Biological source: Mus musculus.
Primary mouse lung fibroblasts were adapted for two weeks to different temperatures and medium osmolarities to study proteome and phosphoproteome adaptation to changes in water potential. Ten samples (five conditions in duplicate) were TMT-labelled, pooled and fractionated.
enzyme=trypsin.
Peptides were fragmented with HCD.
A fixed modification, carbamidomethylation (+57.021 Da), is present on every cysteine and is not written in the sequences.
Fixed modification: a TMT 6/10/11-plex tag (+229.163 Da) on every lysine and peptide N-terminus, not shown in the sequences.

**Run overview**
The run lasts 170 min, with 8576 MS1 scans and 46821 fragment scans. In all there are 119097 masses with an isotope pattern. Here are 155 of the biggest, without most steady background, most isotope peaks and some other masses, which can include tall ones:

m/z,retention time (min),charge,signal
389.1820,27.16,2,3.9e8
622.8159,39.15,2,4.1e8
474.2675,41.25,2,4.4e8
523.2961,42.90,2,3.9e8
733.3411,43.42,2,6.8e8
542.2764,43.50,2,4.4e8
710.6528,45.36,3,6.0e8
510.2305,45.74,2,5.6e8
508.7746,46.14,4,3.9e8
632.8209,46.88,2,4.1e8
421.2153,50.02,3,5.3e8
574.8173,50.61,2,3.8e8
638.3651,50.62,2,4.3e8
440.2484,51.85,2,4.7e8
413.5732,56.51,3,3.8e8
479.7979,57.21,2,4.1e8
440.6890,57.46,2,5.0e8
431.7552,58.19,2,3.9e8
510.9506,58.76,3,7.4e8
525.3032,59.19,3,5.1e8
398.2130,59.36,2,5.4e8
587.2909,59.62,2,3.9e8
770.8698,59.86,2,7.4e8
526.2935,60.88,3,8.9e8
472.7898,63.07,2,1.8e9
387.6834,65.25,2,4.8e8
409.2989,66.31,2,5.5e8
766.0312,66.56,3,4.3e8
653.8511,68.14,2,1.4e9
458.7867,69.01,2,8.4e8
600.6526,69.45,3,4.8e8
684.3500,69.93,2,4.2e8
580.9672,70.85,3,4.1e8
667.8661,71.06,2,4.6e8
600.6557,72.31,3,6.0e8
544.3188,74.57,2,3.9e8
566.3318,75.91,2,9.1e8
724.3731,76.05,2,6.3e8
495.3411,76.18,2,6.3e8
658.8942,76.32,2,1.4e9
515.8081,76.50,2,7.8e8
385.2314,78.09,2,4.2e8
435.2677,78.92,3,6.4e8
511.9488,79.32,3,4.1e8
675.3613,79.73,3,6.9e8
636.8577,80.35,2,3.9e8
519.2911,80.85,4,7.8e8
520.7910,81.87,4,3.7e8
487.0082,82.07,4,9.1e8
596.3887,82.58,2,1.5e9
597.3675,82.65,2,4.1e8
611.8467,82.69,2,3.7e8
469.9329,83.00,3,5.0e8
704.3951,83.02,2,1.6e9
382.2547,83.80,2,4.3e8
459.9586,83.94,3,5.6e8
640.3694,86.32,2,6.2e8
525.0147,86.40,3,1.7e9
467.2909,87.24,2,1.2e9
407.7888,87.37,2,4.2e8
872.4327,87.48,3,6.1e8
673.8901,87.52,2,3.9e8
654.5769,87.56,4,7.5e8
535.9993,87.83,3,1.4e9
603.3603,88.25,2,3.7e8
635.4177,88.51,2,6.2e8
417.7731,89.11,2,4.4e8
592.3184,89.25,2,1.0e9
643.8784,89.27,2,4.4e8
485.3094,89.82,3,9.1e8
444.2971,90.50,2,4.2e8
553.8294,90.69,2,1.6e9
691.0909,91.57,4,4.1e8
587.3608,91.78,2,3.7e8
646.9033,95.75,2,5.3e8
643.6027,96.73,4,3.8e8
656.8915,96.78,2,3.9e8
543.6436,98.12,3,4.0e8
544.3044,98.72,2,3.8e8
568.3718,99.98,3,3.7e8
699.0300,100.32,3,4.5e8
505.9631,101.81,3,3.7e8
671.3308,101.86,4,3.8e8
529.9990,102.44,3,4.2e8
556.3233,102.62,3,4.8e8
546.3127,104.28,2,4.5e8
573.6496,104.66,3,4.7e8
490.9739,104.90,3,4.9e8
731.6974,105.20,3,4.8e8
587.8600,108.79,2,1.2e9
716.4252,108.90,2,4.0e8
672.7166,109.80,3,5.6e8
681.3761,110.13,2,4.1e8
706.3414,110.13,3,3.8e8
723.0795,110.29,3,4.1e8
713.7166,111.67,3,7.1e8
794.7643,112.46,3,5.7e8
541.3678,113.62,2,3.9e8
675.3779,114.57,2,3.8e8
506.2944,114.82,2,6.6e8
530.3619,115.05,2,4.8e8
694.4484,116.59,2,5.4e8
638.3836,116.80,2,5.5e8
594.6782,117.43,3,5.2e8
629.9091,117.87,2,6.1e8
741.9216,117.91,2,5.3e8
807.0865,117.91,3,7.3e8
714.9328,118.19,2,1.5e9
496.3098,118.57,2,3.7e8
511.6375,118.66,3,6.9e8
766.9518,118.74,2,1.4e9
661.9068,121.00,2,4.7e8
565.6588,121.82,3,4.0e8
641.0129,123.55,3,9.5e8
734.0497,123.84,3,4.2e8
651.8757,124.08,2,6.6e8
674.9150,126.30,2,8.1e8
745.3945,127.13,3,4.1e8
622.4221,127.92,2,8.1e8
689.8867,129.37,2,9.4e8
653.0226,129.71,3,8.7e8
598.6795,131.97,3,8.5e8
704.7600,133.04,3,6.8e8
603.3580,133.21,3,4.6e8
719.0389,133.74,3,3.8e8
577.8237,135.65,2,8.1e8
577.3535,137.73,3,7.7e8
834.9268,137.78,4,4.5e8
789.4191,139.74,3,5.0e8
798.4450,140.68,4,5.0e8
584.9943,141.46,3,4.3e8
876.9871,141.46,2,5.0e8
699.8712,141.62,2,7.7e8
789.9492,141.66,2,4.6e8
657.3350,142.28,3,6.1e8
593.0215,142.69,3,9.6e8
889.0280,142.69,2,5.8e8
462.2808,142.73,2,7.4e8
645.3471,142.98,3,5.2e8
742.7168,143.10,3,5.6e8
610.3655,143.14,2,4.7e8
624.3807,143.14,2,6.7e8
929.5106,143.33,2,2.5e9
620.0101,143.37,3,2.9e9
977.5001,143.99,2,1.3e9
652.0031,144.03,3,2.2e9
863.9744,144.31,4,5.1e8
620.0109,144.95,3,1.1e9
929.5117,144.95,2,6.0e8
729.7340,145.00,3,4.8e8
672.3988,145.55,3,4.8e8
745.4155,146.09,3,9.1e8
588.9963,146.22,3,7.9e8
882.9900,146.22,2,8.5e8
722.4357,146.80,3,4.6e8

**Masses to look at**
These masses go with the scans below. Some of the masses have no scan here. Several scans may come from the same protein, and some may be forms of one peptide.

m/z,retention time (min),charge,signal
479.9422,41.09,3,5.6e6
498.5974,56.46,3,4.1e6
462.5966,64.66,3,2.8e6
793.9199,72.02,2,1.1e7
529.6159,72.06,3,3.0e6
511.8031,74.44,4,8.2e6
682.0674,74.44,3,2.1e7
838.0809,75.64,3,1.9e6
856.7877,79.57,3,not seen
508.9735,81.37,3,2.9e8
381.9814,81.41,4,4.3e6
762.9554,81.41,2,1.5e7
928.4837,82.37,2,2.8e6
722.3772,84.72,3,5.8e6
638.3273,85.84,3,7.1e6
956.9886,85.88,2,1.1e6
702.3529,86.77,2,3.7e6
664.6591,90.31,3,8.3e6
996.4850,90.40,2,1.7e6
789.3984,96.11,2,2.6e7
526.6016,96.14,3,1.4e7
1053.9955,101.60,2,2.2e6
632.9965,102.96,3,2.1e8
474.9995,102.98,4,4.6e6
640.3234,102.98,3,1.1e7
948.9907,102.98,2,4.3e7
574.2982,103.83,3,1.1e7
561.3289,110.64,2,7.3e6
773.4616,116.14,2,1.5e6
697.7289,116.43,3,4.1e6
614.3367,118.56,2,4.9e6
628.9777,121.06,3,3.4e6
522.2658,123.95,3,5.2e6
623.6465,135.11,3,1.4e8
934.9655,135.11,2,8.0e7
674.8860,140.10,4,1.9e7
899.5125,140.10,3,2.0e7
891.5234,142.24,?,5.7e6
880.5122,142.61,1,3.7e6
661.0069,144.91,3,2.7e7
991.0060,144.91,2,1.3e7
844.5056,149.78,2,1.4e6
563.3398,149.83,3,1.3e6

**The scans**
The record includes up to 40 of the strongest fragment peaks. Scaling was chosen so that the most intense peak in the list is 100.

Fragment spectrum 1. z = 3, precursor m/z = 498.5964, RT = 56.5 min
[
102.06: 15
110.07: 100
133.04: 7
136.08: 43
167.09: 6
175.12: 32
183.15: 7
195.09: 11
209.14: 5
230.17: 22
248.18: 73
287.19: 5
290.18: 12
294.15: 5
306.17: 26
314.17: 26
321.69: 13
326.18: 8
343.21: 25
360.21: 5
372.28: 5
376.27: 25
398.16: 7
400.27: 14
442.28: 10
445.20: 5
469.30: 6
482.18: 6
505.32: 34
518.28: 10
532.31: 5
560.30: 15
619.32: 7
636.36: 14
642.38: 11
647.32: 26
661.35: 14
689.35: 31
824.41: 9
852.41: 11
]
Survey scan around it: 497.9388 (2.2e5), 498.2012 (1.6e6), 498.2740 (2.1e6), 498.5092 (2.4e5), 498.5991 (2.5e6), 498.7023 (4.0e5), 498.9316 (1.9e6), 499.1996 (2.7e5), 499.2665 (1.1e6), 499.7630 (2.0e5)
Interpretation: GICEYHEK
Estimated confidence: 99%
From: Protein SGT1 homolog (Sugt1, Q9CX34)
Peak labels:
- 102.06: immonium E
- 110.07: immonium H
- 133.04: immonium C(cam)
- 136.08: immonium Y
- 230.17: cleaved tag
- 287.19: b1+
- 321.69: y3++
- 372.28: a2+
- 376.27: y1+
- 400.27: b2+
- 505.32: y2+
- 532.31: a3+
- 560.30: b3+
- 642.38: y3+
- 661.35: a4+
- 689.35: b4+
- 824.41: a5+
- 852.41: b5+

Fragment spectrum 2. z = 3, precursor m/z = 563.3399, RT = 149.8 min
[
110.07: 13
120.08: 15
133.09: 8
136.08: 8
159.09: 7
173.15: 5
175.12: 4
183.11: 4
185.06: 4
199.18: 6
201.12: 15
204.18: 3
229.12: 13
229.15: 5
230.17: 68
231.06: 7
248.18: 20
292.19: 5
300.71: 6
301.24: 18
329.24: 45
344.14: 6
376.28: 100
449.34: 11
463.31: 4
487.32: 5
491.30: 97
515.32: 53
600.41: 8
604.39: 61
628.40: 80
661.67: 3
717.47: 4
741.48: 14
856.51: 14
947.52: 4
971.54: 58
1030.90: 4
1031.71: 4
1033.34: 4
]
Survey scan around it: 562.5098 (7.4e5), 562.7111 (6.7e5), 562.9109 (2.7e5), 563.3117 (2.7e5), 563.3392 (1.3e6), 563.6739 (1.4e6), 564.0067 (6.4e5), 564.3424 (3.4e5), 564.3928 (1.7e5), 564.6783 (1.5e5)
Interpretation: VWLIDDILDK
Estimated confidence: 99%
From: Pseudouridylate synthase 1 homolog (Pus1, Q9WU56)
Peak labels:
- 159.09: immonium W
- 201.12: internal ID-CO
- 229.12: internal ID
- 230.17: cleaved tag
- 231.06: internal DD
- 301.24: a1+
- 329.24: b1+
- 344.14: internal IDD
- 376.28: y1+
- 487.32: a2+
- 491.30: y2+
- 515.32: b2+
- 600.41: a3+
- 604.39: y3+
- 628.40: b3+
- 717.47: y4+
- 741.48: b4+
- 856.51: b5+
- 947.52: y6+
- 971.54: b6+

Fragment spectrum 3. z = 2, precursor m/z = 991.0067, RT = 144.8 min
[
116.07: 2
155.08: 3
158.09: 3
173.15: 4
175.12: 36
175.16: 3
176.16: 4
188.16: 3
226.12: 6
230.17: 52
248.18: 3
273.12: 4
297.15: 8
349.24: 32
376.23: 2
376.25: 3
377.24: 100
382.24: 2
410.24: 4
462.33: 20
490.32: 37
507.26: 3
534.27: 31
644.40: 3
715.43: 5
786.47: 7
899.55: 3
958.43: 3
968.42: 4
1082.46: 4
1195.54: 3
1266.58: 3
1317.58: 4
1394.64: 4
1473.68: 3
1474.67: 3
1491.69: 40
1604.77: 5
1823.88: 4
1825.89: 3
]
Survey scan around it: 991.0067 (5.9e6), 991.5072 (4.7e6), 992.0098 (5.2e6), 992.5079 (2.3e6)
Interpretation: FIPGAALNSMTDMLDR
Estimated confidence: 99%
From: Isoleucine--tRNA ligase, mitochondrial (Iars2, Q8BIJ6)
Peak labels:
- 155.08: internal PG
- 158.09: y1-NH3+
- 175.12: y1+
- 226.12: internal PGA
- 230.17: cleaved tag
- 273.12: y2-NH3+
- 297.15: internal PGAA
- 349.24: a1+
- 377.24: b1+
- 410.24: internal PGAAL
- 462.33: a2+
- 490.32: b2+
- 534.27: y4+
- 644.40: b4+
- 715.43: b5+
- 786.47: b6+
- 899.55: b7+
- 968.42: y8+
- 1082.46: y9+
- 1195.54: y10+
- 1266.58: y11+
- 1394.64: y13+
- 1473.68: y14-H2O+
- 1474.67: y14-NH3+
- 1491.69: y14+
- 1604.77: y15+

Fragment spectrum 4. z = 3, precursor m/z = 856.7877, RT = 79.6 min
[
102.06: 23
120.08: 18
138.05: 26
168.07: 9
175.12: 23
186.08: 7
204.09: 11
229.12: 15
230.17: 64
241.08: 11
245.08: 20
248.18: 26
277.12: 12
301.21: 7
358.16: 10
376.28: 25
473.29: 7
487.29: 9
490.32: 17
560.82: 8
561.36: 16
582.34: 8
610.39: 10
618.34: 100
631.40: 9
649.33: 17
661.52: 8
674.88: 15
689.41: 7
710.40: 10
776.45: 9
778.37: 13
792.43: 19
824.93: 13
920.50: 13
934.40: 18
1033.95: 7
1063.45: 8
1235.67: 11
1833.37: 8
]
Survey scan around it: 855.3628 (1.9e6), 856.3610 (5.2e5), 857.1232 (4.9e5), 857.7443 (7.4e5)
Interpretation: KQEEFDIANN(+0.98)GSSQANK
Estimated confidence: 95%
From: Tripeptidyl-peptidase 2 (Tpp2, Q64514)
Peak labels:
- 102.06: immonium E
- 120.08: immonium F
- 229.12: internal DI
- 230.17: cleaved tag
- 277.12: internal EF
- 376.28: y1+
- 473.29: y2-NH3+
- 487.29: b4++
- 490.32: y2+
- 560.82: b5++
- 561.36: y3+
- 618.34: b6++
- 674.88: b7++
- 689.41: y4+
- 710.40: b8++
- 776.45: y5+
- 824.93: b10++
- 920.50: y7+
- 1235.67: b6+

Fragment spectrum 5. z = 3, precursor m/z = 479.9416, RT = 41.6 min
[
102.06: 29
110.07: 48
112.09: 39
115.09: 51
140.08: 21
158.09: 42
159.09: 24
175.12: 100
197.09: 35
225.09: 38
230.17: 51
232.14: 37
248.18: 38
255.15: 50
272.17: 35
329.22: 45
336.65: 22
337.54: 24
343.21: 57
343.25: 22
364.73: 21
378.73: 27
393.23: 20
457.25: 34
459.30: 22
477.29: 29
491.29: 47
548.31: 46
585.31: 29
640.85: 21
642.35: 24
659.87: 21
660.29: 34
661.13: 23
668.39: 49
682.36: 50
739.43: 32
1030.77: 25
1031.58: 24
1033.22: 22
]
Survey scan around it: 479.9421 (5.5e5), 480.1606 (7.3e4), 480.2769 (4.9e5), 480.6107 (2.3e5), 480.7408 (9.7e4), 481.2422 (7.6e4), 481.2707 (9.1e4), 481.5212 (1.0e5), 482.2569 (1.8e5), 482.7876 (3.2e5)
Interpretation: LRGEAPQNAPR
Estimated confidence: 99%
From: TRIO and F-actin-binding protein (Triobp, Q99KW3)
Peak labels:
- 102.06: immonium E
- 112.09: immonium R-NH3
- 158.09: y1-NH3+
- 175.12: y1+
- 230.17: cleaved tag
- 255.15: y2-NH3+
- 272.17: y2+
- 343.25: b1+
- 378.73: b5++
- 457.25: y4+
- 491.29: b7++
- 548.31: b8++
- 585.31: y5+
- 668.39: b4-NH3+
- 682.36: y6+
- 739.43: b5-NH3+

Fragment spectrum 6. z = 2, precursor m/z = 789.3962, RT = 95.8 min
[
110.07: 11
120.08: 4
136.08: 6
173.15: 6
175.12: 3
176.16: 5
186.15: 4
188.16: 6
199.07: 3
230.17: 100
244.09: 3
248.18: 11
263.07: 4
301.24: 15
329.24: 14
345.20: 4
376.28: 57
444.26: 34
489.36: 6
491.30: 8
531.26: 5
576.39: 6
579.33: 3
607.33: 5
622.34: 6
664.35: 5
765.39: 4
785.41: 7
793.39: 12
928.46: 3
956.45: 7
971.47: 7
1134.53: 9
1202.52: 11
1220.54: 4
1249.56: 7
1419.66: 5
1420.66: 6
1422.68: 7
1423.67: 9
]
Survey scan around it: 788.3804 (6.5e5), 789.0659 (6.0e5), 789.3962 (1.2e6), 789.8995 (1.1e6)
Interpretation: VDYGEYMDK
Estimated confidence: 99%
From: Single-stranded DNA-binding protein, mitochondrial (Ssbp1, Q9CYR0)
Peak labels:
- 136.08: immonium Y
- 230.17: cleaved tag
- 301.24: a1+
- 329.24: b1+
- 376.28: y1+
- 444.26: b2+
- 491.30: y2+
- 579.33: a3+
- 607.33: b3+
- 622.34: y3+
- 664.35: b4+
- 765.39: a5+
- 785.41: y4+
- 793.39: b5+
- 928.46: a6+
- 956.45: b6+
- 971.47: y6+
- 1134.53: y7+
- 1202.52: b8+
- 1249.56: y8+

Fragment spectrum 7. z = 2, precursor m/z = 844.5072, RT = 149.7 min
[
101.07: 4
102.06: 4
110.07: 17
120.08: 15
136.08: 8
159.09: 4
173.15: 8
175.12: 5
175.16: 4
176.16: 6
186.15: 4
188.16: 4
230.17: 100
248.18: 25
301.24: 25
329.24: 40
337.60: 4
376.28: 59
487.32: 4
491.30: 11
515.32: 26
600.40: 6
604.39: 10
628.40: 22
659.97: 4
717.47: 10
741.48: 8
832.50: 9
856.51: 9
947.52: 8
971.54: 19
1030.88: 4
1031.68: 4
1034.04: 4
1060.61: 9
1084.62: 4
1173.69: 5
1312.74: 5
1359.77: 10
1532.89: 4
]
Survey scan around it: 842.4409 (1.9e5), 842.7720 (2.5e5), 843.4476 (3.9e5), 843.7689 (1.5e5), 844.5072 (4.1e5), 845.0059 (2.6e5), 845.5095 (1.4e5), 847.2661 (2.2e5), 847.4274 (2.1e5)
Same neutral mass as scan 2, at another charge and at about the same time. Recurring here: scan 2's b4+, b5+, b6+, y1+, y2+, y3+, y4+ and y6+.
Interpretation: VWLIDDILDK
Estimated confidence: 99%
From: Pseudouridylate synthase 1 homolog (Pus1, Q9WU56)
Peak labels:
- 159.09: immonium W
- 230.17: cleaved tag
- 301.24: a1+
- 329.24: b1+
- 376.28: y1+
- 487.32: a2+
- 491.30: y2+
- 515.32: b2+
- 604.39: y3+
- 628.40: b3+
- 717.47: y4+
- 741.48: b4+
- 832.50: y5+
- 856.51: b5+
- 947.52: y6+
- 971.54: b6+
- 1060.61: y7+
- 1084.62: b7+
- 1173.69: y8+
- 1312.74: b9+
- 1359.77: y9+

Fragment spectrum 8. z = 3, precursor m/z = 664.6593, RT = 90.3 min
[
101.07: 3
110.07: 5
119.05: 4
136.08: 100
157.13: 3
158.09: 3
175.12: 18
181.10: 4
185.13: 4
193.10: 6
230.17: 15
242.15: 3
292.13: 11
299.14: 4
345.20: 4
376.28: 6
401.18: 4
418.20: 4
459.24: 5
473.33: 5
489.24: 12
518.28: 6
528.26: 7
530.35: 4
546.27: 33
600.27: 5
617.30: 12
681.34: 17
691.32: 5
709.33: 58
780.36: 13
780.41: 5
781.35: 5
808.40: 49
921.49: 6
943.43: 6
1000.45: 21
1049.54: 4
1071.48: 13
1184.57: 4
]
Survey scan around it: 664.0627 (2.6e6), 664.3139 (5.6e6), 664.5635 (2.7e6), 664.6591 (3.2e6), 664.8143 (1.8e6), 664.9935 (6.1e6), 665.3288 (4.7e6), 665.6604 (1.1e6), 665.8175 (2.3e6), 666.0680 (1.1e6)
Interpretation: DNSYVIAGYYQANER
Estimated confidence: 99%
From: ER membrane protein complex subunit 8 (Emc8, O70378)
Peak labels:
- 101.07: immonium Q
- 136.08: immonium Y
- 157.13: internal IA-CO
- 158.09: y1-NH3+
- 175.12: y1+
- 185.13: internal IA
- 230.17: cleaved tag
- 242.15: internal IAG
- 292.13: internal YQ
- 345.20: b1+
- 401.18: y3-NH3+
- 418.20: y3+
- 459.24: b2+
- 489.24: y4+
- 518.28: a3+
- 528.26: b3-H2O+
- 546.27: b3+
- 600.27: y5-NH3+
- 617.30: y5+
- 681.34: a4+
- 691.32: b4-H2O+
- 709.33: b4+
- 780.36: y6+
- 808.40: b5+
- 921.49: b6+
- 943.43: y7+
- 1000.45: y8+
- 1049.54: b8+
- 1071.48: y9+
- 1184.57: y10+

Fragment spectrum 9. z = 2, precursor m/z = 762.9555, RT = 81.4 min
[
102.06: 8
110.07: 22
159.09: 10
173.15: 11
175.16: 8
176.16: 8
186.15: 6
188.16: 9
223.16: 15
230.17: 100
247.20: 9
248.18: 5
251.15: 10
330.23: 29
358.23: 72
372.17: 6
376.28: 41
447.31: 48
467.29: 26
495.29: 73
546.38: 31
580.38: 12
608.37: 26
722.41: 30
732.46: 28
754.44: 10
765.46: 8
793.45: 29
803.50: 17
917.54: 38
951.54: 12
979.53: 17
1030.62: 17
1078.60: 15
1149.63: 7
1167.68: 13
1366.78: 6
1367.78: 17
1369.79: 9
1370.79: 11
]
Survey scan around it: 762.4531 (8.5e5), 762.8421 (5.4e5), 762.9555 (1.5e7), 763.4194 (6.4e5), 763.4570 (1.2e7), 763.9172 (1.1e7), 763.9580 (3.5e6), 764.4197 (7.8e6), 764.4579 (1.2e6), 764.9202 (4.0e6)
Interpretation: QHINAWVAK
Estimated confidence: 99%
From: NK13 (Serpinb6b, O08804)
Peak labels:
- 110.07: immonium H
- 159.09: immonium W
- 223.16: internal HI-CO
- 230.17: cleaved tag
- 251.15: internal HI
- 330.23: a1+
- 358.23: b1+
- 372.17: internal NAW
- 376.28: y1+
- 447.31: y2+
- 467.29: a2+
- 495.29: b2+
- 546.38: y3+
- 580.38: a3+
- 608.37: b3+
- 722.41: b4+
- 732.46: y4+
- 754.44: precursor-NH3++
- 765.46: a5+
- 793.45: b5+
- 803.50: y5+
- 917.54: y6+
- 951.54: a6+
- 979.53: b6+
- 1030.62: y7+
- 1078.60: b7+
- 1149.63: b8+
- 1167.68: y8+

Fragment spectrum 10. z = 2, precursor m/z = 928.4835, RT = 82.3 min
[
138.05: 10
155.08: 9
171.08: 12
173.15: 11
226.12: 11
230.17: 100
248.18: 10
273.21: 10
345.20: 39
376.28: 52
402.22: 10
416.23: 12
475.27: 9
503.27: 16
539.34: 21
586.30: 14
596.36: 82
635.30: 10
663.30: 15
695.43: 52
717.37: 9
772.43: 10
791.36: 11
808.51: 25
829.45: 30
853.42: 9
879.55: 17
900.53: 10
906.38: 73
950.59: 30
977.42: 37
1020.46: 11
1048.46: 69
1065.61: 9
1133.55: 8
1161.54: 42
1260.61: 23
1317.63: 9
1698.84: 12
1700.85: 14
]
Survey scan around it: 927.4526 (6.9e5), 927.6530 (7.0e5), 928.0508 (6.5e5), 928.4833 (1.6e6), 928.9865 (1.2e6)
Interpretation: DGTCQDAAIVGYK
Estimated confidence: 99%
From: Profilin-1 (Pfn1, P62962)
Peak labels:
- 230.17: cleaved tag
- 345.20: b1+
- 376.28: y1+
- 402.22: b2+
- 475.27: a3+
- 503.27: b3+
- 539.34: y2+
- 596.36: y3+
- 635.30: a4+
- 663.30: b4+
- 695.43: y4+
- 791.36: b5+
- 808.51: y5+
- 879.55: y6+
- 906.38: b6+
- 950.59: y7+
- 977.42: b7+
- 1020.46: a8+
- 1048.46: b8+
- 1065.61: y8+
- 1133.55: a9+
- 1161.54: b9+
- 1260.61: b10+
- 1317.63: b11+

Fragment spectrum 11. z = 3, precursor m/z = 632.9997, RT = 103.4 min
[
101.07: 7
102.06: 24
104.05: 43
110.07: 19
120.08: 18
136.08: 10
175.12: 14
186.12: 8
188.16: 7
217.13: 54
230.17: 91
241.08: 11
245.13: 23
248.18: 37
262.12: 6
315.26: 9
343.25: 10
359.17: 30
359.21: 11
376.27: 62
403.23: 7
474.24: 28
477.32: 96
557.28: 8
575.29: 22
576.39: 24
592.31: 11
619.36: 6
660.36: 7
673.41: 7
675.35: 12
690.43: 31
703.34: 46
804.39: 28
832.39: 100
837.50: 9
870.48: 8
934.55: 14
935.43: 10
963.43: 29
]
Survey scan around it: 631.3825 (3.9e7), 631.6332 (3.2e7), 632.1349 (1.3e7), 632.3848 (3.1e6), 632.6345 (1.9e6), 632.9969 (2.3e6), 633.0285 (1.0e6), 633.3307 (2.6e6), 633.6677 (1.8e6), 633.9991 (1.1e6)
Interpretation: EDTQEMPFNVTK
Estimated confidence: 99%
From: NK13 (Serpinb6b, O08804)
Peak labels:
- 101.07: immonium Q
- 102.06: immonium E
- 104.05: immonium M
- 120.08: immonium F
- 217.13: internal PF-CO
- 230.17: cleaved tag
- 245.13: internal PF
- 262.12: internal FN
- 359.17: internal PFN
- 359.21: b1+
- 376.27: y1+
- 474.24: b2+
- 477.32: y2+
- 557.28: b3-H2O+
- 575.29: b3+
- 576.39: y3+
- 673.41: y4-NH3+
- 675.35: a4+
- 690.43: y4+
- 703.34: b4+
- 804.39: a5+
- 832.39: b5+
- 837.50: y5+
- 934.55: y6+
- 935.43: a6+
- 963.43: b6+

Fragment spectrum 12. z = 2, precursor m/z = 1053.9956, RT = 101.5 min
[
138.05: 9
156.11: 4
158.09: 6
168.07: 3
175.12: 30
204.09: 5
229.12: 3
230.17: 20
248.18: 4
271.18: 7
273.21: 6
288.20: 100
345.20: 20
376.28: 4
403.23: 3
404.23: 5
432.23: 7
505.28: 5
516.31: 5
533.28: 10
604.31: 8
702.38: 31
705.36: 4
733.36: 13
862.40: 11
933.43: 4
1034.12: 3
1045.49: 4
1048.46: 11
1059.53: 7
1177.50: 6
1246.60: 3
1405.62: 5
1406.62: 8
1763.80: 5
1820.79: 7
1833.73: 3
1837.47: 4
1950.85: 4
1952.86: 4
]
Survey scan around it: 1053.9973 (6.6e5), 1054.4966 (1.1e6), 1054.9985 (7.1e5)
Interpretation: DSTAEEADELDGEIDLR
Estimated confidence: 99%
From: TRIO and F-actin-binding protein (Triobp, Q99KW3)
Peak labels:
- 158.09: y1-NH3+
- 175.12: y1+
- 229.12: internal LD
- 230.17: cleaved tag
- 271.18: y2-NH3+
- 288.20: y2+
- 345.20: b1+
- 403.23: y3+
- 404.23: a2+
- 432.23: b2+
- 505.28: a3+
- 516.31: y4+
- 533.28: b3+
- 604.31: b4+
- 702.38: y6+
- 705.36: a5+
- 733.36: b5+
- 862.40: b6+
- 933.43: b7+
- 1045.49: precursor-NH3++
- 1048.46: b8+
- 1059.53: y9+
- 1177.50: b9+
- 1405.62: b11+

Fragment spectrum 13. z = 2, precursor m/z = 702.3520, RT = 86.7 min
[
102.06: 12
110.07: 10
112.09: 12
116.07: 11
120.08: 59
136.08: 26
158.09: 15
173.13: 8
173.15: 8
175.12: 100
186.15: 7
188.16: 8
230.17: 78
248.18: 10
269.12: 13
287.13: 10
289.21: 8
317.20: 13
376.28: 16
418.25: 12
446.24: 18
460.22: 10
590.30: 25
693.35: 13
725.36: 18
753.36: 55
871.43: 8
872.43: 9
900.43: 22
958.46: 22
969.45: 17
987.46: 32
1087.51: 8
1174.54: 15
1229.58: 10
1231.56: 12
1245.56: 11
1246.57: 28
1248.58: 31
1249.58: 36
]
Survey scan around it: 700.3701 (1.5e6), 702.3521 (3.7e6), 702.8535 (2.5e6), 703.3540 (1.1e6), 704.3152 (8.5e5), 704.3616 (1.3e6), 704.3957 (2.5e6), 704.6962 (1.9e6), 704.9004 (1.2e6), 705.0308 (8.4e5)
Interpretation: SESGYFSLER
Estimated confidence: 99%
From: TRIO and F-actin-binding protein (Triobp, Q99KW3)
Peak labels:
- 102.06: immonium E
- 112.09: immonium R-NH3
- 120.08: immonium F
- 136.08: immonium Y
- 158.09: y1-NH3+
- 175.12: y1+
- 230.17: cleaved tag
- 287.13: y2-NH3+
- 289.21: a1+
- 317.20: b1+
- 418.25: a2+
- 446.24: b2+
- 590.30: b4+
- 693.35: precursor-H2O++
- 725.36: a5+
- 753.36: b5+
- 871.43: y7+
- 872.43: a6+
- 900.43: b6+
- 958.46: y8+
- 969.45: b7-H2O+
- 987.46: b7+
- 1087.51: y9+
- 1229.58: b9+

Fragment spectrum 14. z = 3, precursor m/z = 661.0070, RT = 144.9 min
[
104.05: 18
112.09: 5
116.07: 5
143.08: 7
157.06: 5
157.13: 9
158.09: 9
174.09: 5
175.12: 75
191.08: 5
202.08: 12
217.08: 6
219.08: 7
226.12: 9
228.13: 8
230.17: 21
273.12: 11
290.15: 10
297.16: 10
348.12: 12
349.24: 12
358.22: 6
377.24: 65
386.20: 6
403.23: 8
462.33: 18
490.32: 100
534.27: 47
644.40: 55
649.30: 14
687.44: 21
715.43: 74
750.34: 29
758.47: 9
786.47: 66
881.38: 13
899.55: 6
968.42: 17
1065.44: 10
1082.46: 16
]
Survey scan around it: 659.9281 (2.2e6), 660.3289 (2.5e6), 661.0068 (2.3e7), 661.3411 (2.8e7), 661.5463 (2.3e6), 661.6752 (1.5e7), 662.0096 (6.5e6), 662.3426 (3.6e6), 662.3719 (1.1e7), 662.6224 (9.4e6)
Same neutral mass as scan 3, in a different charge state and at about the same time. Recurring here: scan 3's b4+, b5+, b6+, b7+, y1+, y4+, y8+ and y9+.
Interpretation: FIPGAALNSMTDMLDR
Estimated confidence: 99%
From: Isoleucine--tRNA ligase, mitochondrial (Iars2, Q8BIJ6)
Peak labels:
- 104.05: immonium M
- 112.09: immonium R-NH3
- 143.08: internal AA
- 158.09: y1-NH3+
- 174.09: internal NS-CO
- 175.12: y1+
- 191.08: internal SM-CO
- 202.08: internal NS
- 217.08: internal TD
- 219.08: internal SM
- 226.12: internal PGA
- 228.13: internal LN
- 230.17: cleaved tag
- 273.12: y2-NH3+
- 290.15: y2+
- 297.16: internal PGAA
- 348.12: internal MTD
- 349.24: a1+
- 377.24: b1+
- 386.20: y3-NH3+
- 403.23: y3+
- 462.33: a2+
- 490.32: b2+
- 534.27: y4+
- 644.40: b4+
- 649.30: y5+
- 687.44: a5+
- 715.43: b5+
- 750.34: y6+
- 758.47: a6+
- 786.47: b6+
- 881.38: y7+
- 899.55: b7+
- 968.42: y8+
- 1065.44: y9-NH3+
- 1082.46: y9+

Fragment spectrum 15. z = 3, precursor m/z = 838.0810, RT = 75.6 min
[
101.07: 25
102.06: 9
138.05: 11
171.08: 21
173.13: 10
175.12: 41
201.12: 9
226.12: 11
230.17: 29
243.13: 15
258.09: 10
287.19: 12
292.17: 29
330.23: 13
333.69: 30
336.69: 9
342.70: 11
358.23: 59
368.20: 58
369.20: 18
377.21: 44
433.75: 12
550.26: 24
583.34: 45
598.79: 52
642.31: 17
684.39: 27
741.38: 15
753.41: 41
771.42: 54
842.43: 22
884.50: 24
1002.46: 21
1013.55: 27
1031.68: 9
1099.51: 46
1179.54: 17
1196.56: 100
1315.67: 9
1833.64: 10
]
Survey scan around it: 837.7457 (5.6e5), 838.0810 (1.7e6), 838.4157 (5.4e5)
Interpretation: GAPQTSLESSQPPCTVCIGHR as its M+1 isotope
Estimated confidence: 99%
From: TRIO and F-actin-binding protein (Triobp, Q99KW3)
Peak labels:
- 101.07: immonium Q
- 102.06: immonium E
- 173.13: internal SL-CO
- 175.12: y1+
- 201.12: internal SL
- 226.12: internal PQ
- 230.17: cleaved tag
- 243.13: internal LE
- 258.09: internal PC
- 287.19: b1+
- 330.23: a2+
- 358.23: b2+
- 369.20: y3+
- 550.26: y9++
- 583.34: b4+
- 598.79: y10++
- 642.31: y5+
- 684.39: b5+
- 741.38: y6+
- 753.41: b6-H2O+
- 771.42: b6+
- 842.43: y7+
- 884.50: b7+
- 1002.46: y8+
- 1013.55: b8+
- 1099.51: y9+
- 1179.54: y10-NH3+
- 1196.56: y10+
- 1315.67: b11+

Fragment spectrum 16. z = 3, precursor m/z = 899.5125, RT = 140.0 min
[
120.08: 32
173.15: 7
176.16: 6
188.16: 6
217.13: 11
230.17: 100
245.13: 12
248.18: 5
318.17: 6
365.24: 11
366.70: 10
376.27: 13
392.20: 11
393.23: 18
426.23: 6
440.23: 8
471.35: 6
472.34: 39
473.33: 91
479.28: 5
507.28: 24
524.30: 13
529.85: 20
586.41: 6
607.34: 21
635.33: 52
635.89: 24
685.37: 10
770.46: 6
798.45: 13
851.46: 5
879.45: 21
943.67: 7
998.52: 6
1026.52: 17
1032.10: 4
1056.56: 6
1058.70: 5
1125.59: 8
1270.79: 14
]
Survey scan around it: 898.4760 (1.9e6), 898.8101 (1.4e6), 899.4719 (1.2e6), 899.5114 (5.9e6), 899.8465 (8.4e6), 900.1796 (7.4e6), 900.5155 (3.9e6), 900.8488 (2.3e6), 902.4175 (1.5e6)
Interpretation: YNQPFFVTSLPDDKIPK
Estimated confidence: 99%
From: Tripeptidyl-peptidase 2 (Tpp2, Q64514)
Peak labels:
- 120.08: immonium F
- 217.13: internal PF-CO
- 230.17: cleaved tag
- 245.13: internal PF
- 365.24: a1+
- 376.27: y1+
- 392.20: internal PFF
- 393.23: b1+
- 471.35: internal KI
- 472.34: y4++
- 473.33: y2+
- 479.28: a2+
- 507.28: b2+
- 529.85: y5++
- 586.41: y3+
- 607.34: a3+
- 635.33: b3+
- 635.89: y7++
- 685.37: internal PDDK
- 798.45: internal PDDKI
- 851.46: a5+
- 879.45: b5+
- 943.67: y4+
- 998.52: a6+
- 1026.52: b6+
- 1058.70: y5+
- 1125.59: b7+
- 1270.79: y7+

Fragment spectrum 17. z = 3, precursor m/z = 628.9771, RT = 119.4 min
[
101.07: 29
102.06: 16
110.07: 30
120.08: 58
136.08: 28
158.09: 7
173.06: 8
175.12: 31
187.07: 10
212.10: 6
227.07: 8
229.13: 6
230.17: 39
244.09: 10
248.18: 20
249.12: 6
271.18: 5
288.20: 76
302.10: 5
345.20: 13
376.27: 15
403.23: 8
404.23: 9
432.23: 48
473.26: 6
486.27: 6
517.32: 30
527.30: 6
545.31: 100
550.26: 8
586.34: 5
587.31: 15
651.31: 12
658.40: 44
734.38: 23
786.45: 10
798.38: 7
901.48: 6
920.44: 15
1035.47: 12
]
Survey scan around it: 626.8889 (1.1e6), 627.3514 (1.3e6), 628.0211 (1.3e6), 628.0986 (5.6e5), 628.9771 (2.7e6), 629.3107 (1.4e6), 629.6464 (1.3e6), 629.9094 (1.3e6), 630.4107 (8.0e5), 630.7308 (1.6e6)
Interpretation: DSLLQDGEFTM(+15.99)DLR
Estimated confidence: 99%
From: Profilin-1 (Pfn1, P62962)
Peak labels:
- 101.07: immonium Q
- 102.06: immonium E
- 120.08: immonium F
- 158.09: y1-NH3+
- 173.06: internal DG
- 175.12: y1+
- 187.07: internal GE
- 230.17: cleaved tag
- 244.09: internal QD
- 249.12: internal FT
- 271.18: y2-NH3+
- 288.20: y2+
- 302.10: internal DGE
- 345.20: b1+
- 403.23: y3+
- 404.23: a2+
- 432.23: b2+
- 486.27: y4-CH4SO+
- 517.32: a3+
- 527.30: b3-H2O+
- 545.31: b3+
- 550.26: y4+
- 587.31: y5-CH4SO+
- 651.31: y5+
- 658.40: b4+
- 734.38: y6-CH4SO+
- 786.45: b5+
- 798.38: y6+
- 901.48: b6+
- 920.44: y8-CH4SO+
- 1035.47: y9-CH4SO+

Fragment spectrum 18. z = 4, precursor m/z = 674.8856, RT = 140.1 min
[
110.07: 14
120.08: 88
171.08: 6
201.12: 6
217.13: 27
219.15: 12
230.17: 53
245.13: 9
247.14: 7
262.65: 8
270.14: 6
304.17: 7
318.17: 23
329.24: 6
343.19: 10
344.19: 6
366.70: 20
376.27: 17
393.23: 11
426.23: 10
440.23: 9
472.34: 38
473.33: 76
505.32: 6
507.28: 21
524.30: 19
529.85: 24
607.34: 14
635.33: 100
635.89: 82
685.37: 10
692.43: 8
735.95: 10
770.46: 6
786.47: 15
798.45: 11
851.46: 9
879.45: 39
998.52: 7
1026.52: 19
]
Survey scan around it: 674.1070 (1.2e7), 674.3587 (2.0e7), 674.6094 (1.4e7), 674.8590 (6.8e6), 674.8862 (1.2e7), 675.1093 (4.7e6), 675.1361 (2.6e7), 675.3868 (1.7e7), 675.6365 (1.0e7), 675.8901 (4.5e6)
Same neutral mass as scan 16, at another charge and at about the same time. The peaks in common include that scan's b3+, b5+, b6+, y1+, y2+, y4++, y5++ and y7++.
Interpretation: YNQPFFVTSLPDDKIPK
Estimated confidence: 99%
From: Tripeptidyl-peptidase 2 (Tpp2, Q64514)
Peak labels:
- 120.08: immonium F
- 201.12: internal VT
- 217.13: internal PF-CO
- 219.15: internal FV-CO
- 230.17: cleaved tag
- 245.13: internal PF
- 247.14: internal FV
- 376.27: y1+
- 393.23: b1+
- 472.34: y4++
- 473.33: y2+
- 507.28: b2+
- 529.85: y5++
- 607.34: a3+
- 635.33: b3+
- 635.89: y7++
- 685.37: internal PDDK
- 692.43: y8++
- 735.95: y9++
- 786.47: y10++
- 798.45: internal PDDKI
- 851.46: a5+
- 879.45: b5+
- 998.52: a6+
- 1026.52: b6+

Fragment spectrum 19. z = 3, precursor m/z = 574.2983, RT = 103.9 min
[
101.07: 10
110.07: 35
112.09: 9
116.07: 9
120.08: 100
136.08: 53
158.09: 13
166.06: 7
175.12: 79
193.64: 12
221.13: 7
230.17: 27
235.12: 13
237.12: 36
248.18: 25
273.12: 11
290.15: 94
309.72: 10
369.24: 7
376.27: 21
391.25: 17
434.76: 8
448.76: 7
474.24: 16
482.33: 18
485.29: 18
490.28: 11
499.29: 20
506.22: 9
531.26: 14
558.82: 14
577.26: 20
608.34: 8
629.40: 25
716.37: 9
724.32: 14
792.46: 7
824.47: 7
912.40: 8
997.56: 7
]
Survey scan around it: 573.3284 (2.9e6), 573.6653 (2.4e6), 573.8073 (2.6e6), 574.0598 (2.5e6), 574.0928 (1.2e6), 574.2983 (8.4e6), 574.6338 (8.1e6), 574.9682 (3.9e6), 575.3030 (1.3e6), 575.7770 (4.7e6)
Interpretation: RLFYSTFATDDR
Estimated confidence: 99%
From: Enoyl-CoA hydratase, mitochondrial (Echs1, Q8BH95)
Peak labels:
- 112.09: immonium R-NH3
- 120.08: immonium F
- 136.08: immonium Y
- 158.09: y1-NH3+
- 175.12: y1+
- 193.64: b1++
- 230.17: cleaved tag
- 273.12: y2-NH3+
- 290.15: y2+
- 448.76: b5++
- 482.33: b2-NH3+
- 490.28: b6-H2O++
- 499.29: b6++
- 506.22: y4+
- 577.26: y5+
- 608.34: b8++
- 629.40: b3-NH3+
- 716.37: b10++
- 724.32: y6+
- 792.46: b4-NH3+
- 912.40: y8+
- 997.56: b6+

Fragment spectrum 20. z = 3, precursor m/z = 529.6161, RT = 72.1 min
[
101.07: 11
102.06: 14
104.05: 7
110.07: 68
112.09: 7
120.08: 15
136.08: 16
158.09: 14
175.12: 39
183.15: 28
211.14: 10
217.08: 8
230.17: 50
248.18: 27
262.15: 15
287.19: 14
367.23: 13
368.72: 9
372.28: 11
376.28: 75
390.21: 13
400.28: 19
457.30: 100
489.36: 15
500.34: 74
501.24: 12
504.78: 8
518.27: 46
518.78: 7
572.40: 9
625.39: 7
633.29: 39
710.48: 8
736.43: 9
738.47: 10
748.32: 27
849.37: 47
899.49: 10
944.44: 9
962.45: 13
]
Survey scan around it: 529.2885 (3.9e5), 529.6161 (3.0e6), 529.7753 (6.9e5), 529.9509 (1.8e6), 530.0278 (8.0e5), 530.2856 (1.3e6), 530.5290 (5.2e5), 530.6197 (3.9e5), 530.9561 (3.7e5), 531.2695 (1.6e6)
Interpretation: GLGAPLTDDQQSR
Estimated confidence: 99%
From: TRIO and F-actin-binding protein (Triobp, Q99KW3)
Peak labels:
- 101.07: immonium Q
- 112.09: immonium R-NH3
- 158.09: y1-NH3+
- 175.12: y1+
- 183.15: internal PL-CO
- 211.14: internal PL
- 217.08: internal TD
- 230.17: cleaved tag
- 262.15: y2+
- 287.19: b1+
- 372.28: a2+
- 390.21: y3+
- 400.28: b2+
- 457.30: b3+
- 501.24: y4-NH3+
- 518.27: y4+
- 625.39: b5+
- 633.29: y5+
- 710.48: a6+
- 738.47: b6+
- 748.32: y6+
- 849.37: y7+
- 944.44: y8-H2O+
- 962.45: y8+

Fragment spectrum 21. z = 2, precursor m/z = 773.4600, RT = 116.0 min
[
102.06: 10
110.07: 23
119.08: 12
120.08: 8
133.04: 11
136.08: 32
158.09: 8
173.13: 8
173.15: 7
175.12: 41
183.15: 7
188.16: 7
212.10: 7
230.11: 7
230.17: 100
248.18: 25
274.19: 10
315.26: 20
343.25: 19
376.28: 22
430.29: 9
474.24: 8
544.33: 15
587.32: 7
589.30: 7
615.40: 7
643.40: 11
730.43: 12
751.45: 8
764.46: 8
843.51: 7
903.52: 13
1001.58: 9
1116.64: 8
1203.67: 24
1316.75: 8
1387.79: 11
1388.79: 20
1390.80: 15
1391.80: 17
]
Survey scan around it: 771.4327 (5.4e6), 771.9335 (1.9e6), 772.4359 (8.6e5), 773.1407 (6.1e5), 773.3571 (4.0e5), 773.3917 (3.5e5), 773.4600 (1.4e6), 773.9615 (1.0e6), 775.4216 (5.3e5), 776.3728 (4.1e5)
Interpretation: LSNVSLTGLGTVR
Estimated confidence: 99%
From: Serine/threonine-protein kinase D1 (Prkd1, Q62101)
Peak labels:
- 158.09: y1-NH3+
- 175.12: y1+
- 230.17: cleaved tag
- 274.19: y2+
- 315.26: a1+
- 343.25: b1+
- 430.29: b2+
- 544.33: b3+
- 615.40: a4+
- 643.40: b4+
- 730.43: b5+
- 764.46: precursor-H2O++
- 843.51: b6+
- 903.52: y9+
- 1001.58: b8+
- 1116.64: y11+
- 1203.67: y12+

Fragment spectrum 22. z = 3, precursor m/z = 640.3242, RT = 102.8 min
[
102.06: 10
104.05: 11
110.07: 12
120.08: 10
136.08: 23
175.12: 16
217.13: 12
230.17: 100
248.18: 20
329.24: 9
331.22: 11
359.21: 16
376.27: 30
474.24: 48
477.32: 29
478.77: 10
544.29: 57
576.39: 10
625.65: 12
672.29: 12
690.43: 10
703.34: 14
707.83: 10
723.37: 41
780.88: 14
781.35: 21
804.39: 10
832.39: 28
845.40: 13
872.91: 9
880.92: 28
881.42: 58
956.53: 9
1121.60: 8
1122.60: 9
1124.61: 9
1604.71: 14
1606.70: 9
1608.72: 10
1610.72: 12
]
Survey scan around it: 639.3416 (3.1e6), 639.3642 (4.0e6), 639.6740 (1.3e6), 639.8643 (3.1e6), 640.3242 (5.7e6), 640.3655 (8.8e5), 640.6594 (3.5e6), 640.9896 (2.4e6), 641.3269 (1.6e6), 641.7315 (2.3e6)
Interpretation: no reliable match

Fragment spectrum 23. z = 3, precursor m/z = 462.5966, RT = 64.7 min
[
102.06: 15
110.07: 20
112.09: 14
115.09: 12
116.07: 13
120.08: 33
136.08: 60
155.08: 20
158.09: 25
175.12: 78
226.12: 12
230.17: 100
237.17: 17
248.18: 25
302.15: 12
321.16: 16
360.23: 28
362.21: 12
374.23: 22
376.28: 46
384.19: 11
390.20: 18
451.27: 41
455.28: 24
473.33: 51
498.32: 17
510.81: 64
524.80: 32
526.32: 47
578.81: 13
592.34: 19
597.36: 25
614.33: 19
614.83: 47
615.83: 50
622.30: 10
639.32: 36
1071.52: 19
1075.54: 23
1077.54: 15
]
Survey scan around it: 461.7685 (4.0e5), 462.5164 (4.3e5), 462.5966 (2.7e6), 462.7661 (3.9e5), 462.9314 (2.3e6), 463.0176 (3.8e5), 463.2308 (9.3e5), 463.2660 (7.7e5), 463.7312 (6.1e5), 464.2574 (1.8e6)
Interpretation: CKPGFYR
Estimated confidence: 99%
From: Netrin-4 (Ntn4, Q9JI33)
Peak labels:
- 112.09: immonium R-NH3
- 120.08: immonium F
- 136.08: immonium Y
- 158.09: y1-NH3+
- 175.12: y1+
- 230.17: cleaved tag
- 302.15: internal PGF
- 321.16: y2-NH3+
- 362.21: a1+
- 374.23: b2++
- 390.20: b1+
- 451.27: b4++
- 524.80: b5++
- 622.30: y5-NH3+
- 639.32: y5+

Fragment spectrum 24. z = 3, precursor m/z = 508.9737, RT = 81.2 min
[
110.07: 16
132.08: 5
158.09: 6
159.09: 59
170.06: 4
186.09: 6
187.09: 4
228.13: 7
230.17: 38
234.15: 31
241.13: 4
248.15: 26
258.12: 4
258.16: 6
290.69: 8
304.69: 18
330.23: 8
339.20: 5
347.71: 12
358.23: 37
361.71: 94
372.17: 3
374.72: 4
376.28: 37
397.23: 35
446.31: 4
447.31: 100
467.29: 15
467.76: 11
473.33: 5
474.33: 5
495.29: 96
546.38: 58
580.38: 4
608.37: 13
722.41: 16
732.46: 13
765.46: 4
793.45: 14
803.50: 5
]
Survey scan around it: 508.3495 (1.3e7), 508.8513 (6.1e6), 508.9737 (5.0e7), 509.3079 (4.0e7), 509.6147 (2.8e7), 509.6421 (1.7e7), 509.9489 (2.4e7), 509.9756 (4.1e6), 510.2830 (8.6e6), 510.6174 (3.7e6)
Same neutral mass as scan 9, in a different charge state and at about the same time. The peaks in common include scan 9's b3+, b4+, b5+, y1+, y2+, y3+, y4+ and y5+.
Interpretation: QHINAWVAK
Estimated confidence: 99%
From: NK13 (Serpinb6b, O08804)
Peak labels:
- 110.07: immonium H
- 158.09: internal NA-CO
- 159.09: immonium W
- 186.09: internal NA
- 228.13: internal IN
- 230.17: cleaved tag
- 248.15: b2++
- 258.12: internal AW
- 304.69: b3++
- 330.23: a1+
- 358.23: b1+
- 361.71: b4++
- 372.17: internal NAW
- 376.28: y1+
- 397.23: b5++
- 447.31: y2+
- 467.29: a2+
- 495.29: b2+
- 546.38: y3+
- 580.38: a3+
- 608.37: b3+
- 722.41: b4+
- 732.46: y4+
- 765.46: a5+
- 793.45: b5+
- 803.50: y5+

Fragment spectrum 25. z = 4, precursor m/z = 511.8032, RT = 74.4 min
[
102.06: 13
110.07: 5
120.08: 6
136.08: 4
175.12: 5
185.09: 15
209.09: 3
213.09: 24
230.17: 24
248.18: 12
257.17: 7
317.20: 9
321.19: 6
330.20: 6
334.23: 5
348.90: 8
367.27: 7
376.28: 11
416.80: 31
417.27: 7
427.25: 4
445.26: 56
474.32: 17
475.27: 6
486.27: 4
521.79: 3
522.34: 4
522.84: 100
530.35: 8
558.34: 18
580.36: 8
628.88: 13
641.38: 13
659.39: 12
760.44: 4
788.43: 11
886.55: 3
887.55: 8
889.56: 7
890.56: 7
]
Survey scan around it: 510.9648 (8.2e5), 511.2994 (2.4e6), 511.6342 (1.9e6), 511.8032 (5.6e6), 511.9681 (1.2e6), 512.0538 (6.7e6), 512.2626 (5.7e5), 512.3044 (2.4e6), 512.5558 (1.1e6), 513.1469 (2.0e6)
Interpretation: SQITEPDPDVKK
Estimated confidence: 99%
From: Protein IMPACT (Impact, O55091)
Peak labels:
- 102.06: immonium E
- 185.09: internal PD-CO
- 213.09: internal PD
- 230.17: cleaved tag
- 317.20: b1+
- 348.90: y5+++
- 367.27: y2++
- 376.28: y1+
- 416.80: y3++
- 417.27: a2+
- 427.25: b2-H2O+
- 445.26: b2+
- 474.32: y4++
- 522.84: y5++
- 530.35: a3+
- 558.34: b3+
- 580.36: y6++
- 628.88: y7++
- 641.38: b4-H2O+
- 659.39: b4+
- 760.44: a5+
- 788.43: b5+

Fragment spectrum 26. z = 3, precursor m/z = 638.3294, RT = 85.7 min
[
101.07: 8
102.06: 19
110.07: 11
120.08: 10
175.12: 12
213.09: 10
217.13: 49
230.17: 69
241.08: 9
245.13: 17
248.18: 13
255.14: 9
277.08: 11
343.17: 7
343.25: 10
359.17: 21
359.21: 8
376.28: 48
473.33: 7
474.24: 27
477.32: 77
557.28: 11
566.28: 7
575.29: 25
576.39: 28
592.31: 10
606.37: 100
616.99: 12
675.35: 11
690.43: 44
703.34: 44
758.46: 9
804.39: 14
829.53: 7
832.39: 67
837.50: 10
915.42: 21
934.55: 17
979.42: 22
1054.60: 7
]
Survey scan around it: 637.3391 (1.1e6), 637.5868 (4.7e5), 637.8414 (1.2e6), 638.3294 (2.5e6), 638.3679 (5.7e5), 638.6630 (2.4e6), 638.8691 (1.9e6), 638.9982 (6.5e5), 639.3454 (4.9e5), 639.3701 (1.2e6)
Against scan 11, this peptide measures about 15.99 Da heavier. Shared peaks include that scan's b4+, b5+, y1+, y2+, y3+, y4+, y5+ and y6+. Shifted by that mass: that scan's b6+ to 979.42.
Interpretation: EDTQEM(+15.99)PFNVTK
Estimated confidence: 99%
From: NK13 (Serpinb6b, O08804)
Peak labels:
- 101.07: immonium Q
- 102.06: immonium E
- 120.08: immonium F
- 217.13: internal PF-CO
- 230.17: cleaved tag
- 245.13: internal PF
- 277.08: internal EM(+15.99)
- 359.17: internal PFN
- 359.21: b1+
- 376.28: y1+
- 474.24: b2+
- 477.32: y2+
- 557.28: b3-H2O+
- 575.29: b3+
- 576.39: y3+
- 616.99: precursor-CH4SO+++
- 675.35: a4+
- 690.43: y4+
- 703.34: b4+
- 804.39: a5+
- 832.39: b5+
- 837.50: y5+
- 915.42: b6-CH4SO+
- 934.55: y6+
- 979.42: b6+

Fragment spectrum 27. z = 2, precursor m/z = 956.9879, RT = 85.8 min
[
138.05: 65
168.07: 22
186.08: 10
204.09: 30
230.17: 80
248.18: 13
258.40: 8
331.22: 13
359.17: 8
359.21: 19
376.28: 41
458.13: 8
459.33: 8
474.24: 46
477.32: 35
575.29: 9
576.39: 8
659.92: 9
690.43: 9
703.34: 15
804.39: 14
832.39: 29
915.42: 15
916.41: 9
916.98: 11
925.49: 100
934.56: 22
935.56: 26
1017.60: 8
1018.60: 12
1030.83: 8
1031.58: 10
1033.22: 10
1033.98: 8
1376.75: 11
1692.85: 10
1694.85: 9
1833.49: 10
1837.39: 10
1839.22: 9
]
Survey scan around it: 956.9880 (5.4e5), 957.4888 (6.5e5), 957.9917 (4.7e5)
Same neutral mass as scan 26, in a different charge state and at about the same time. Shared peaks include scan 26's b3+, b4+, b5+, y1+, y2+, y3+, y4+ and y6+.
Interpretation: EDTQEM(+15.99)PFNVTK
Estimated confidence: 99%
From: NK13 (Serpinb6b, O08804)
Peak labels:
- 230.17: cleaved tag
- 331.22: a1+
- 359.17: internal PFN
- 359.21: b1+
- 376.28: y1+
- 474.24: b2+
- 477.32: y2+
- 575.29: b3+
- 576.39: y3+
- 690.43: y4+
- 703.34: b4+
- 804.39: a5+
- 832.39: b5+
- 915.42: b6-CH4SO+
- 934.56: y6+
- 935.56: y6+ iso1
- 1017.60: y7-CH4SO+

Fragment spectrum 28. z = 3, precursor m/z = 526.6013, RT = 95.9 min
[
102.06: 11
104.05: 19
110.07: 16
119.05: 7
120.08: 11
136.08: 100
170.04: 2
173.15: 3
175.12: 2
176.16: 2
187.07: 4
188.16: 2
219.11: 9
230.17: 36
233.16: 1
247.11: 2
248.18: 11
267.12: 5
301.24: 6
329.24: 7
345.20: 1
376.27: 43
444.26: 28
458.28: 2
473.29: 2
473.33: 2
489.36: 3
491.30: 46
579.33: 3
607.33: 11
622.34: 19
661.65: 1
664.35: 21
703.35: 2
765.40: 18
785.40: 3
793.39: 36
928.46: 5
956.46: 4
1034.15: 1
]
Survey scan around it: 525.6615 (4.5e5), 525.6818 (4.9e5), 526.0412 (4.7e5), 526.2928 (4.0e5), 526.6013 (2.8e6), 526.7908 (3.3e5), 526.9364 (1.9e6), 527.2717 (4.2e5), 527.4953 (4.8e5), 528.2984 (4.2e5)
Same neutral mass as scan 6, at another charge and at about the same time. Shared peaks include scan 6's b3+, b4+, b5+, b6+, y1+, y2+, y3+ and y4+.
Interpretation: VDYGEYMDK
Estimated confidence: 99%
From: Single-stranded DNA-binding protein, mitochondrial (Ssbp1, Q9CYR0)
Peak labels:
- 102.06: immonium E
- 104.05: immonium M
- 136.08: immonium Y
- 187.07: internal GE
- 230.17: cleaved tag
- 301.24: a1+
- 329.24: b1+
- 376.27: y1+
- 444.26: b2+
- 473.29: y2-H2O+
- 491.30: y2+
- 579.33: a3+
- 607.33: b3+
- 622.34: y3+
- 664.35: b4+
- 765.40: a5+
- 785.40: y4+
- 793.39: b5+
- 928.46: a6+
- 956.46: b6+

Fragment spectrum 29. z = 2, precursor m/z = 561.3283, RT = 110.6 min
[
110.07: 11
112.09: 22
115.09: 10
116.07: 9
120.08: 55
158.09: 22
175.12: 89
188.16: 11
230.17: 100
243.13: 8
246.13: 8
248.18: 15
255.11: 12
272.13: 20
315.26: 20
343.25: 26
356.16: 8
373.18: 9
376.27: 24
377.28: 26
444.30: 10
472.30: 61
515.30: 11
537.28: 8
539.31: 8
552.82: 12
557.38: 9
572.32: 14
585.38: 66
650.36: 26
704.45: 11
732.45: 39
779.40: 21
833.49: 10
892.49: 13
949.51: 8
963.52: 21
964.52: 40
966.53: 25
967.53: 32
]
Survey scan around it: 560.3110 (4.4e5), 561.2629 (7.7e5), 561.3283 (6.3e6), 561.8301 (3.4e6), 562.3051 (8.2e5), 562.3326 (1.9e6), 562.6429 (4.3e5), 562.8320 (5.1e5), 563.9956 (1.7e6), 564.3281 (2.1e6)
Interpretation: LELFTNR
Estimated confidence: 99%
From: Cohesin subunit SA-1 (Stag1, Q9D3E6)
Peak labels:
- 112.09: immonium R-NH3
- 120.08: immonium F
- 158.09: y1-NH3+
- 175.12: y1+
- 230.17: cleaved tag
- 243.13: internal EL
- 272.13: y2-NH3+
- 315.26: a1+
- 343.25: b1+
- 373.18: y3-NH3+
- 444.30: a2+
- 472.30: b2+
- 537.28: y4+
- 552.82: precursor-NH3++
- 557.38: a3+
- 585.38: b3+
- 650.36: y5+
- 704.45: a4+
- 732.45: b4+
- 779.40: y6+
- 833.49: b5+

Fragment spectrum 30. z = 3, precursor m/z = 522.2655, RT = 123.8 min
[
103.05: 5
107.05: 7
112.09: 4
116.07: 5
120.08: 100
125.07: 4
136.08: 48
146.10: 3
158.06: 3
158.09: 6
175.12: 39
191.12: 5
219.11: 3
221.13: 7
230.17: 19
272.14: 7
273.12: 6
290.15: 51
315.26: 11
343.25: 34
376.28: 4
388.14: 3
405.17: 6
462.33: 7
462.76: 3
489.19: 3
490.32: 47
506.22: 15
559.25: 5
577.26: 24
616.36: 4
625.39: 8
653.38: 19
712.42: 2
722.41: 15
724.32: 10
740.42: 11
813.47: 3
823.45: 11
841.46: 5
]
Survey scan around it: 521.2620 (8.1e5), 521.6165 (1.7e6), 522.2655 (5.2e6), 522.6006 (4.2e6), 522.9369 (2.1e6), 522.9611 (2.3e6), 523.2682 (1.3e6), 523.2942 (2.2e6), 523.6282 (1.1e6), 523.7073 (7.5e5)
Against scan 19, this peptide measures about 156.10 Da lighter. Shared peaks include scan 19's y1+, y2+, y4+, y5+ and y6+. Shifted by that mass: that scan's b6+ to 841.46 (b5+ here).
Interpretation: LFYSTFATDDR
Estimated confidence: 99%
From: Enoyl-CoA hydratase, mitochondrial (Echs1, Q8BH95)
Peak labels:
- 112.09: immonium R-NH3
- 120.08: immonium F
- 136.08: immonium Y
- 158.09: y1-NH3+
- 175.12: y1+
- 191.12: internal FA-CO
- 219.11: internal FA
- 230.17: cleaved tag
- 273.12: y2-NH3+
- 290.15: y2+
- 315.26: a1+
- 343.25: b1+
- 388.14: y3-NH3+
- 405.17: y3+
- 462.33: a2+
- 489.19: y4-NH3+
- 490.32: b2+
- 506.22: y4+
- 559.25: y5-H2O+
- 577.26: y5+
- 625.39: a3+
- 653.38: b3+
- 712.42: a4+
- 722.41: b4-H2O+
- 724.32: y6+
- 740.42: b4+
- 813.47: a5+
- 823.45: b5-H2O+
- 841.46: b5+

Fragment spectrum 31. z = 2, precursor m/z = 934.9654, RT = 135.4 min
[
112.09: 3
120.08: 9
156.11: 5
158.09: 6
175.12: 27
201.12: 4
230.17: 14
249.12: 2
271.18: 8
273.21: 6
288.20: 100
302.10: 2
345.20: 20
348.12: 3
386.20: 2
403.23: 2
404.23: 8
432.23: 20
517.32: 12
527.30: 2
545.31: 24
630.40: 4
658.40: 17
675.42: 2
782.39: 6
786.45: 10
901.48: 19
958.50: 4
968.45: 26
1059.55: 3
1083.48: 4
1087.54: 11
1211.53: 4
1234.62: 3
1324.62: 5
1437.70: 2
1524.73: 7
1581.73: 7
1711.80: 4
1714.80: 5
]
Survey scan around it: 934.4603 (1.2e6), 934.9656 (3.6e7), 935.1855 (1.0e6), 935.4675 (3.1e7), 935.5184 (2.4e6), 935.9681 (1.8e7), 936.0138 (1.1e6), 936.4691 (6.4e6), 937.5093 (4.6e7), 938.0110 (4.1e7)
Against scan 17, the neutral mass is about 15.99 Da lighter. The peaks in common include that scan's b2+, b3+, b4+, b5+, b6+, y1+, y2+ and y3+. Moved by the same mass: scan 17's y6+ to 782.39.
Interpretation: DSLLQDGEFTMDLR
Estimated confidence: 99%
From: Profilin-1 (Pfn1, P62962)
Peak labels:
- 112.09: immonium R-NH3
- 120.08: immonium F
- 158.09: y1-NH3+
- 175.12: y1+
- 201.12: internal SL
- 230.17: cleaved tag
- 249.12: internal FT
- 271.18: y2-NH3+
- 288.20: y2+
- 302.10: internal DGE
- 345.20: b1+
- 348.12: internal TMD
- 386.20: y3-NH3+
- 403.23: y3+
- 404.23: a2+
- 432.23: b2+
- 517.32: a3+
- 527.30: b3-H2O+
- 545.31: b3+
- 630.40: a4+
- 658.40: b4+
- 782.39: y6+
- 786.45: b5+
- 901.48: b6+
- 958.50: b7+
- 968.45: y8+
- 1059.55: a8+
- 1083.48: y9+
- 1087.54: b8+
- 1211.53: y10+
- 1234.62: b9+
- 1324.62: y11+
- 1437.70: y12+
- 1524.73: y13+
- 1581.73: b12+

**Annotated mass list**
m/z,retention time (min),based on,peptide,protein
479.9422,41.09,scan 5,LRGEAPQNAPR,Triobp
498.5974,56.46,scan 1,GICEYHEK,Sugt1
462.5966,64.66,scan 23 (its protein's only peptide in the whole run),CKPGFYR,Ntn4 (rests on one peptide)
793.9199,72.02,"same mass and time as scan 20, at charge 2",GLGAPLTDDQQSR,Triobp
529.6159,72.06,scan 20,GLGAPLTDDQQSR,Triobp
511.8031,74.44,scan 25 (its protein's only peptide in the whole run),SQITEPDPDVKK,Impact (rests on one peptide)
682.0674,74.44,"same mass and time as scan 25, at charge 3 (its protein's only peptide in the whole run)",SQITEPDPDVKK,Impact (rests on one peptide)
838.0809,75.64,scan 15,GAPQTSLESSQPPCTVCIGHR as its M+1 isotope,Triobp
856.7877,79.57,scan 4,KQEEFDIANN(+0.98)GSSQANK,Tpp2
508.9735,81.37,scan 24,QHINAWVAK,Serpinb6b
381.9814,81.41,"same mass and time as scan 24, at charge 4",QHINAWVAK,Serpinb6b
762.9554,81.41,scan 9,QHINAWVAK,Serpinb6b
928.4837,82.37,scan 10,DGTCQDAAIVGYK,Pfn1
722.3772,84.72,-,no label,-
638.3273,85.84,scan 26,EDTQEM(+15.99)PFNVTK,Serpinb6b
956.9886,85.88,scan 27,EDTQEM(+15.99)PFNVTK,Serpinb6b
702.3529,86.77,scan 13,SESGYFSLER,Triobp
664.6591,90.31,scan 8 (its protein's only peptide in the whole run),DNSYVIAGYYQANER,Emc8 (rests on one peptide)
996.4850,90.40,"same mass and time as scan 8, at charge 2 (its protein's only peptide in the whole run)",DNSYVIAGYYQANER,Emc8 (rests on one peptide)
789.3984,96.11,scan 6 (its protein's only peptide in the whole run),VDYGEYMDK,Ssbp1 (rests on one peptide)
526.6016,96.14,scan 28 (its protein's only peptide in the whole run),VDYGEYMDK,Ssbp1 (rests on one peptide)
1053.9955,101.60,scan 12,DSTAEEADELDGEIDLR,Triobp
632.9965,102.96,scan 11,EDTQEMPFNVTK,Serpinb6b
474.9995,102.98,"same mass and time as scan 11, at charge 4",EDTQEMPFNVTK,Serpinb6b
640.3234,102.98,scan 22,no label,-
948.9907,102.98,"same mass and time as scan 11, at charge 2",EDTQEMPFNVTK,Serpinb6b
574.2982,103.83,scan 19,RLFYSTFATDDR,Echs1
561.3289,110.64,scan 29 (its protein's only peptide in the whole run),LELFTNR,Stag1 (rests on one peptide)
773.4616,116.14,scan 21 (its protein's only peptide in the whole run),LSNVSLTGLGTVR,Prkd1 (rests on one peptide)
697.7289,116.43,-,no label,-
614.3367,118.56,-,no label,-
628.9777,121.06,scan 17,DSLLQDGEFTM(+15.99)DLR,Pfn1
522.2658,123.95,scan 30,LFYSTFATDDR,Echs1
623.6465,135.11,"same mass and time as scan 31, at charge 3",DSLLQDGEFTMDLR,Pfn1
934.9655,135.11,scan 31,DSLLQDGEFTMDLR,Pfn1
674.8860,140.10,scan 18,YNQPFFVTSLPDDKIPK,Tpp2
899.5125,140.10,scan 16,YNQPFFVTSLPDDKIPK,Tpp2
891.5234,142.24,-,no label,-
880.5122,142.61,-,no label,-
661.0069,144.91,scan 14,FIPGAALNSMTDMLDR,Iars2
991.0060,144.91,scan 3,FIPGAALNSMTDMLDR,Iars2
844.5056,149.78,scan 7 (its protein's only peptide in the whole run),VWLIDDILDK,Pus1 (rests on one peptide)
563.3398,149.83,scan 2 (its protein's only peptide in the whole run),VWLIDDILDK,Pus1 (rests on one peptide)

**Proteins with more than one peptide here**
- Scans 4, 16 and 18: 2 peptides of Tripeptidyl-peptidase 2 (Tpp2, Q64514). These scans cover residues 152-168 and 945-961 of its 1262 residues.
- Scans 5, 12, 13, 15 and 20: 5 peptides of TRIO and F-actin-binding protein (Triobp, Q99KW3). These scans cover residues 233-242, 669-689, 1473-1489, 1659-1671 and 1734-1744 of its 2014 residues.
- Scans 9, 11, 24, 26 and 27: 2 peptides of NK13 (Serpinb6b, O08804). These scans cover residues 134-142 and 182-193 of its 377 residues.
- Scans 10, 17 and 31: 2 peptides of Profilin-1 (Pfn1, P62962). These scans cover residues 14-26 and 76-89 of its 140 residues.
- Scans 19 and 30: 2 peptides of Enoyl-CoA hydratase, mitochondrial (Echs1, Q8BH95). These scans cover residues 261-272 of its 290 residues.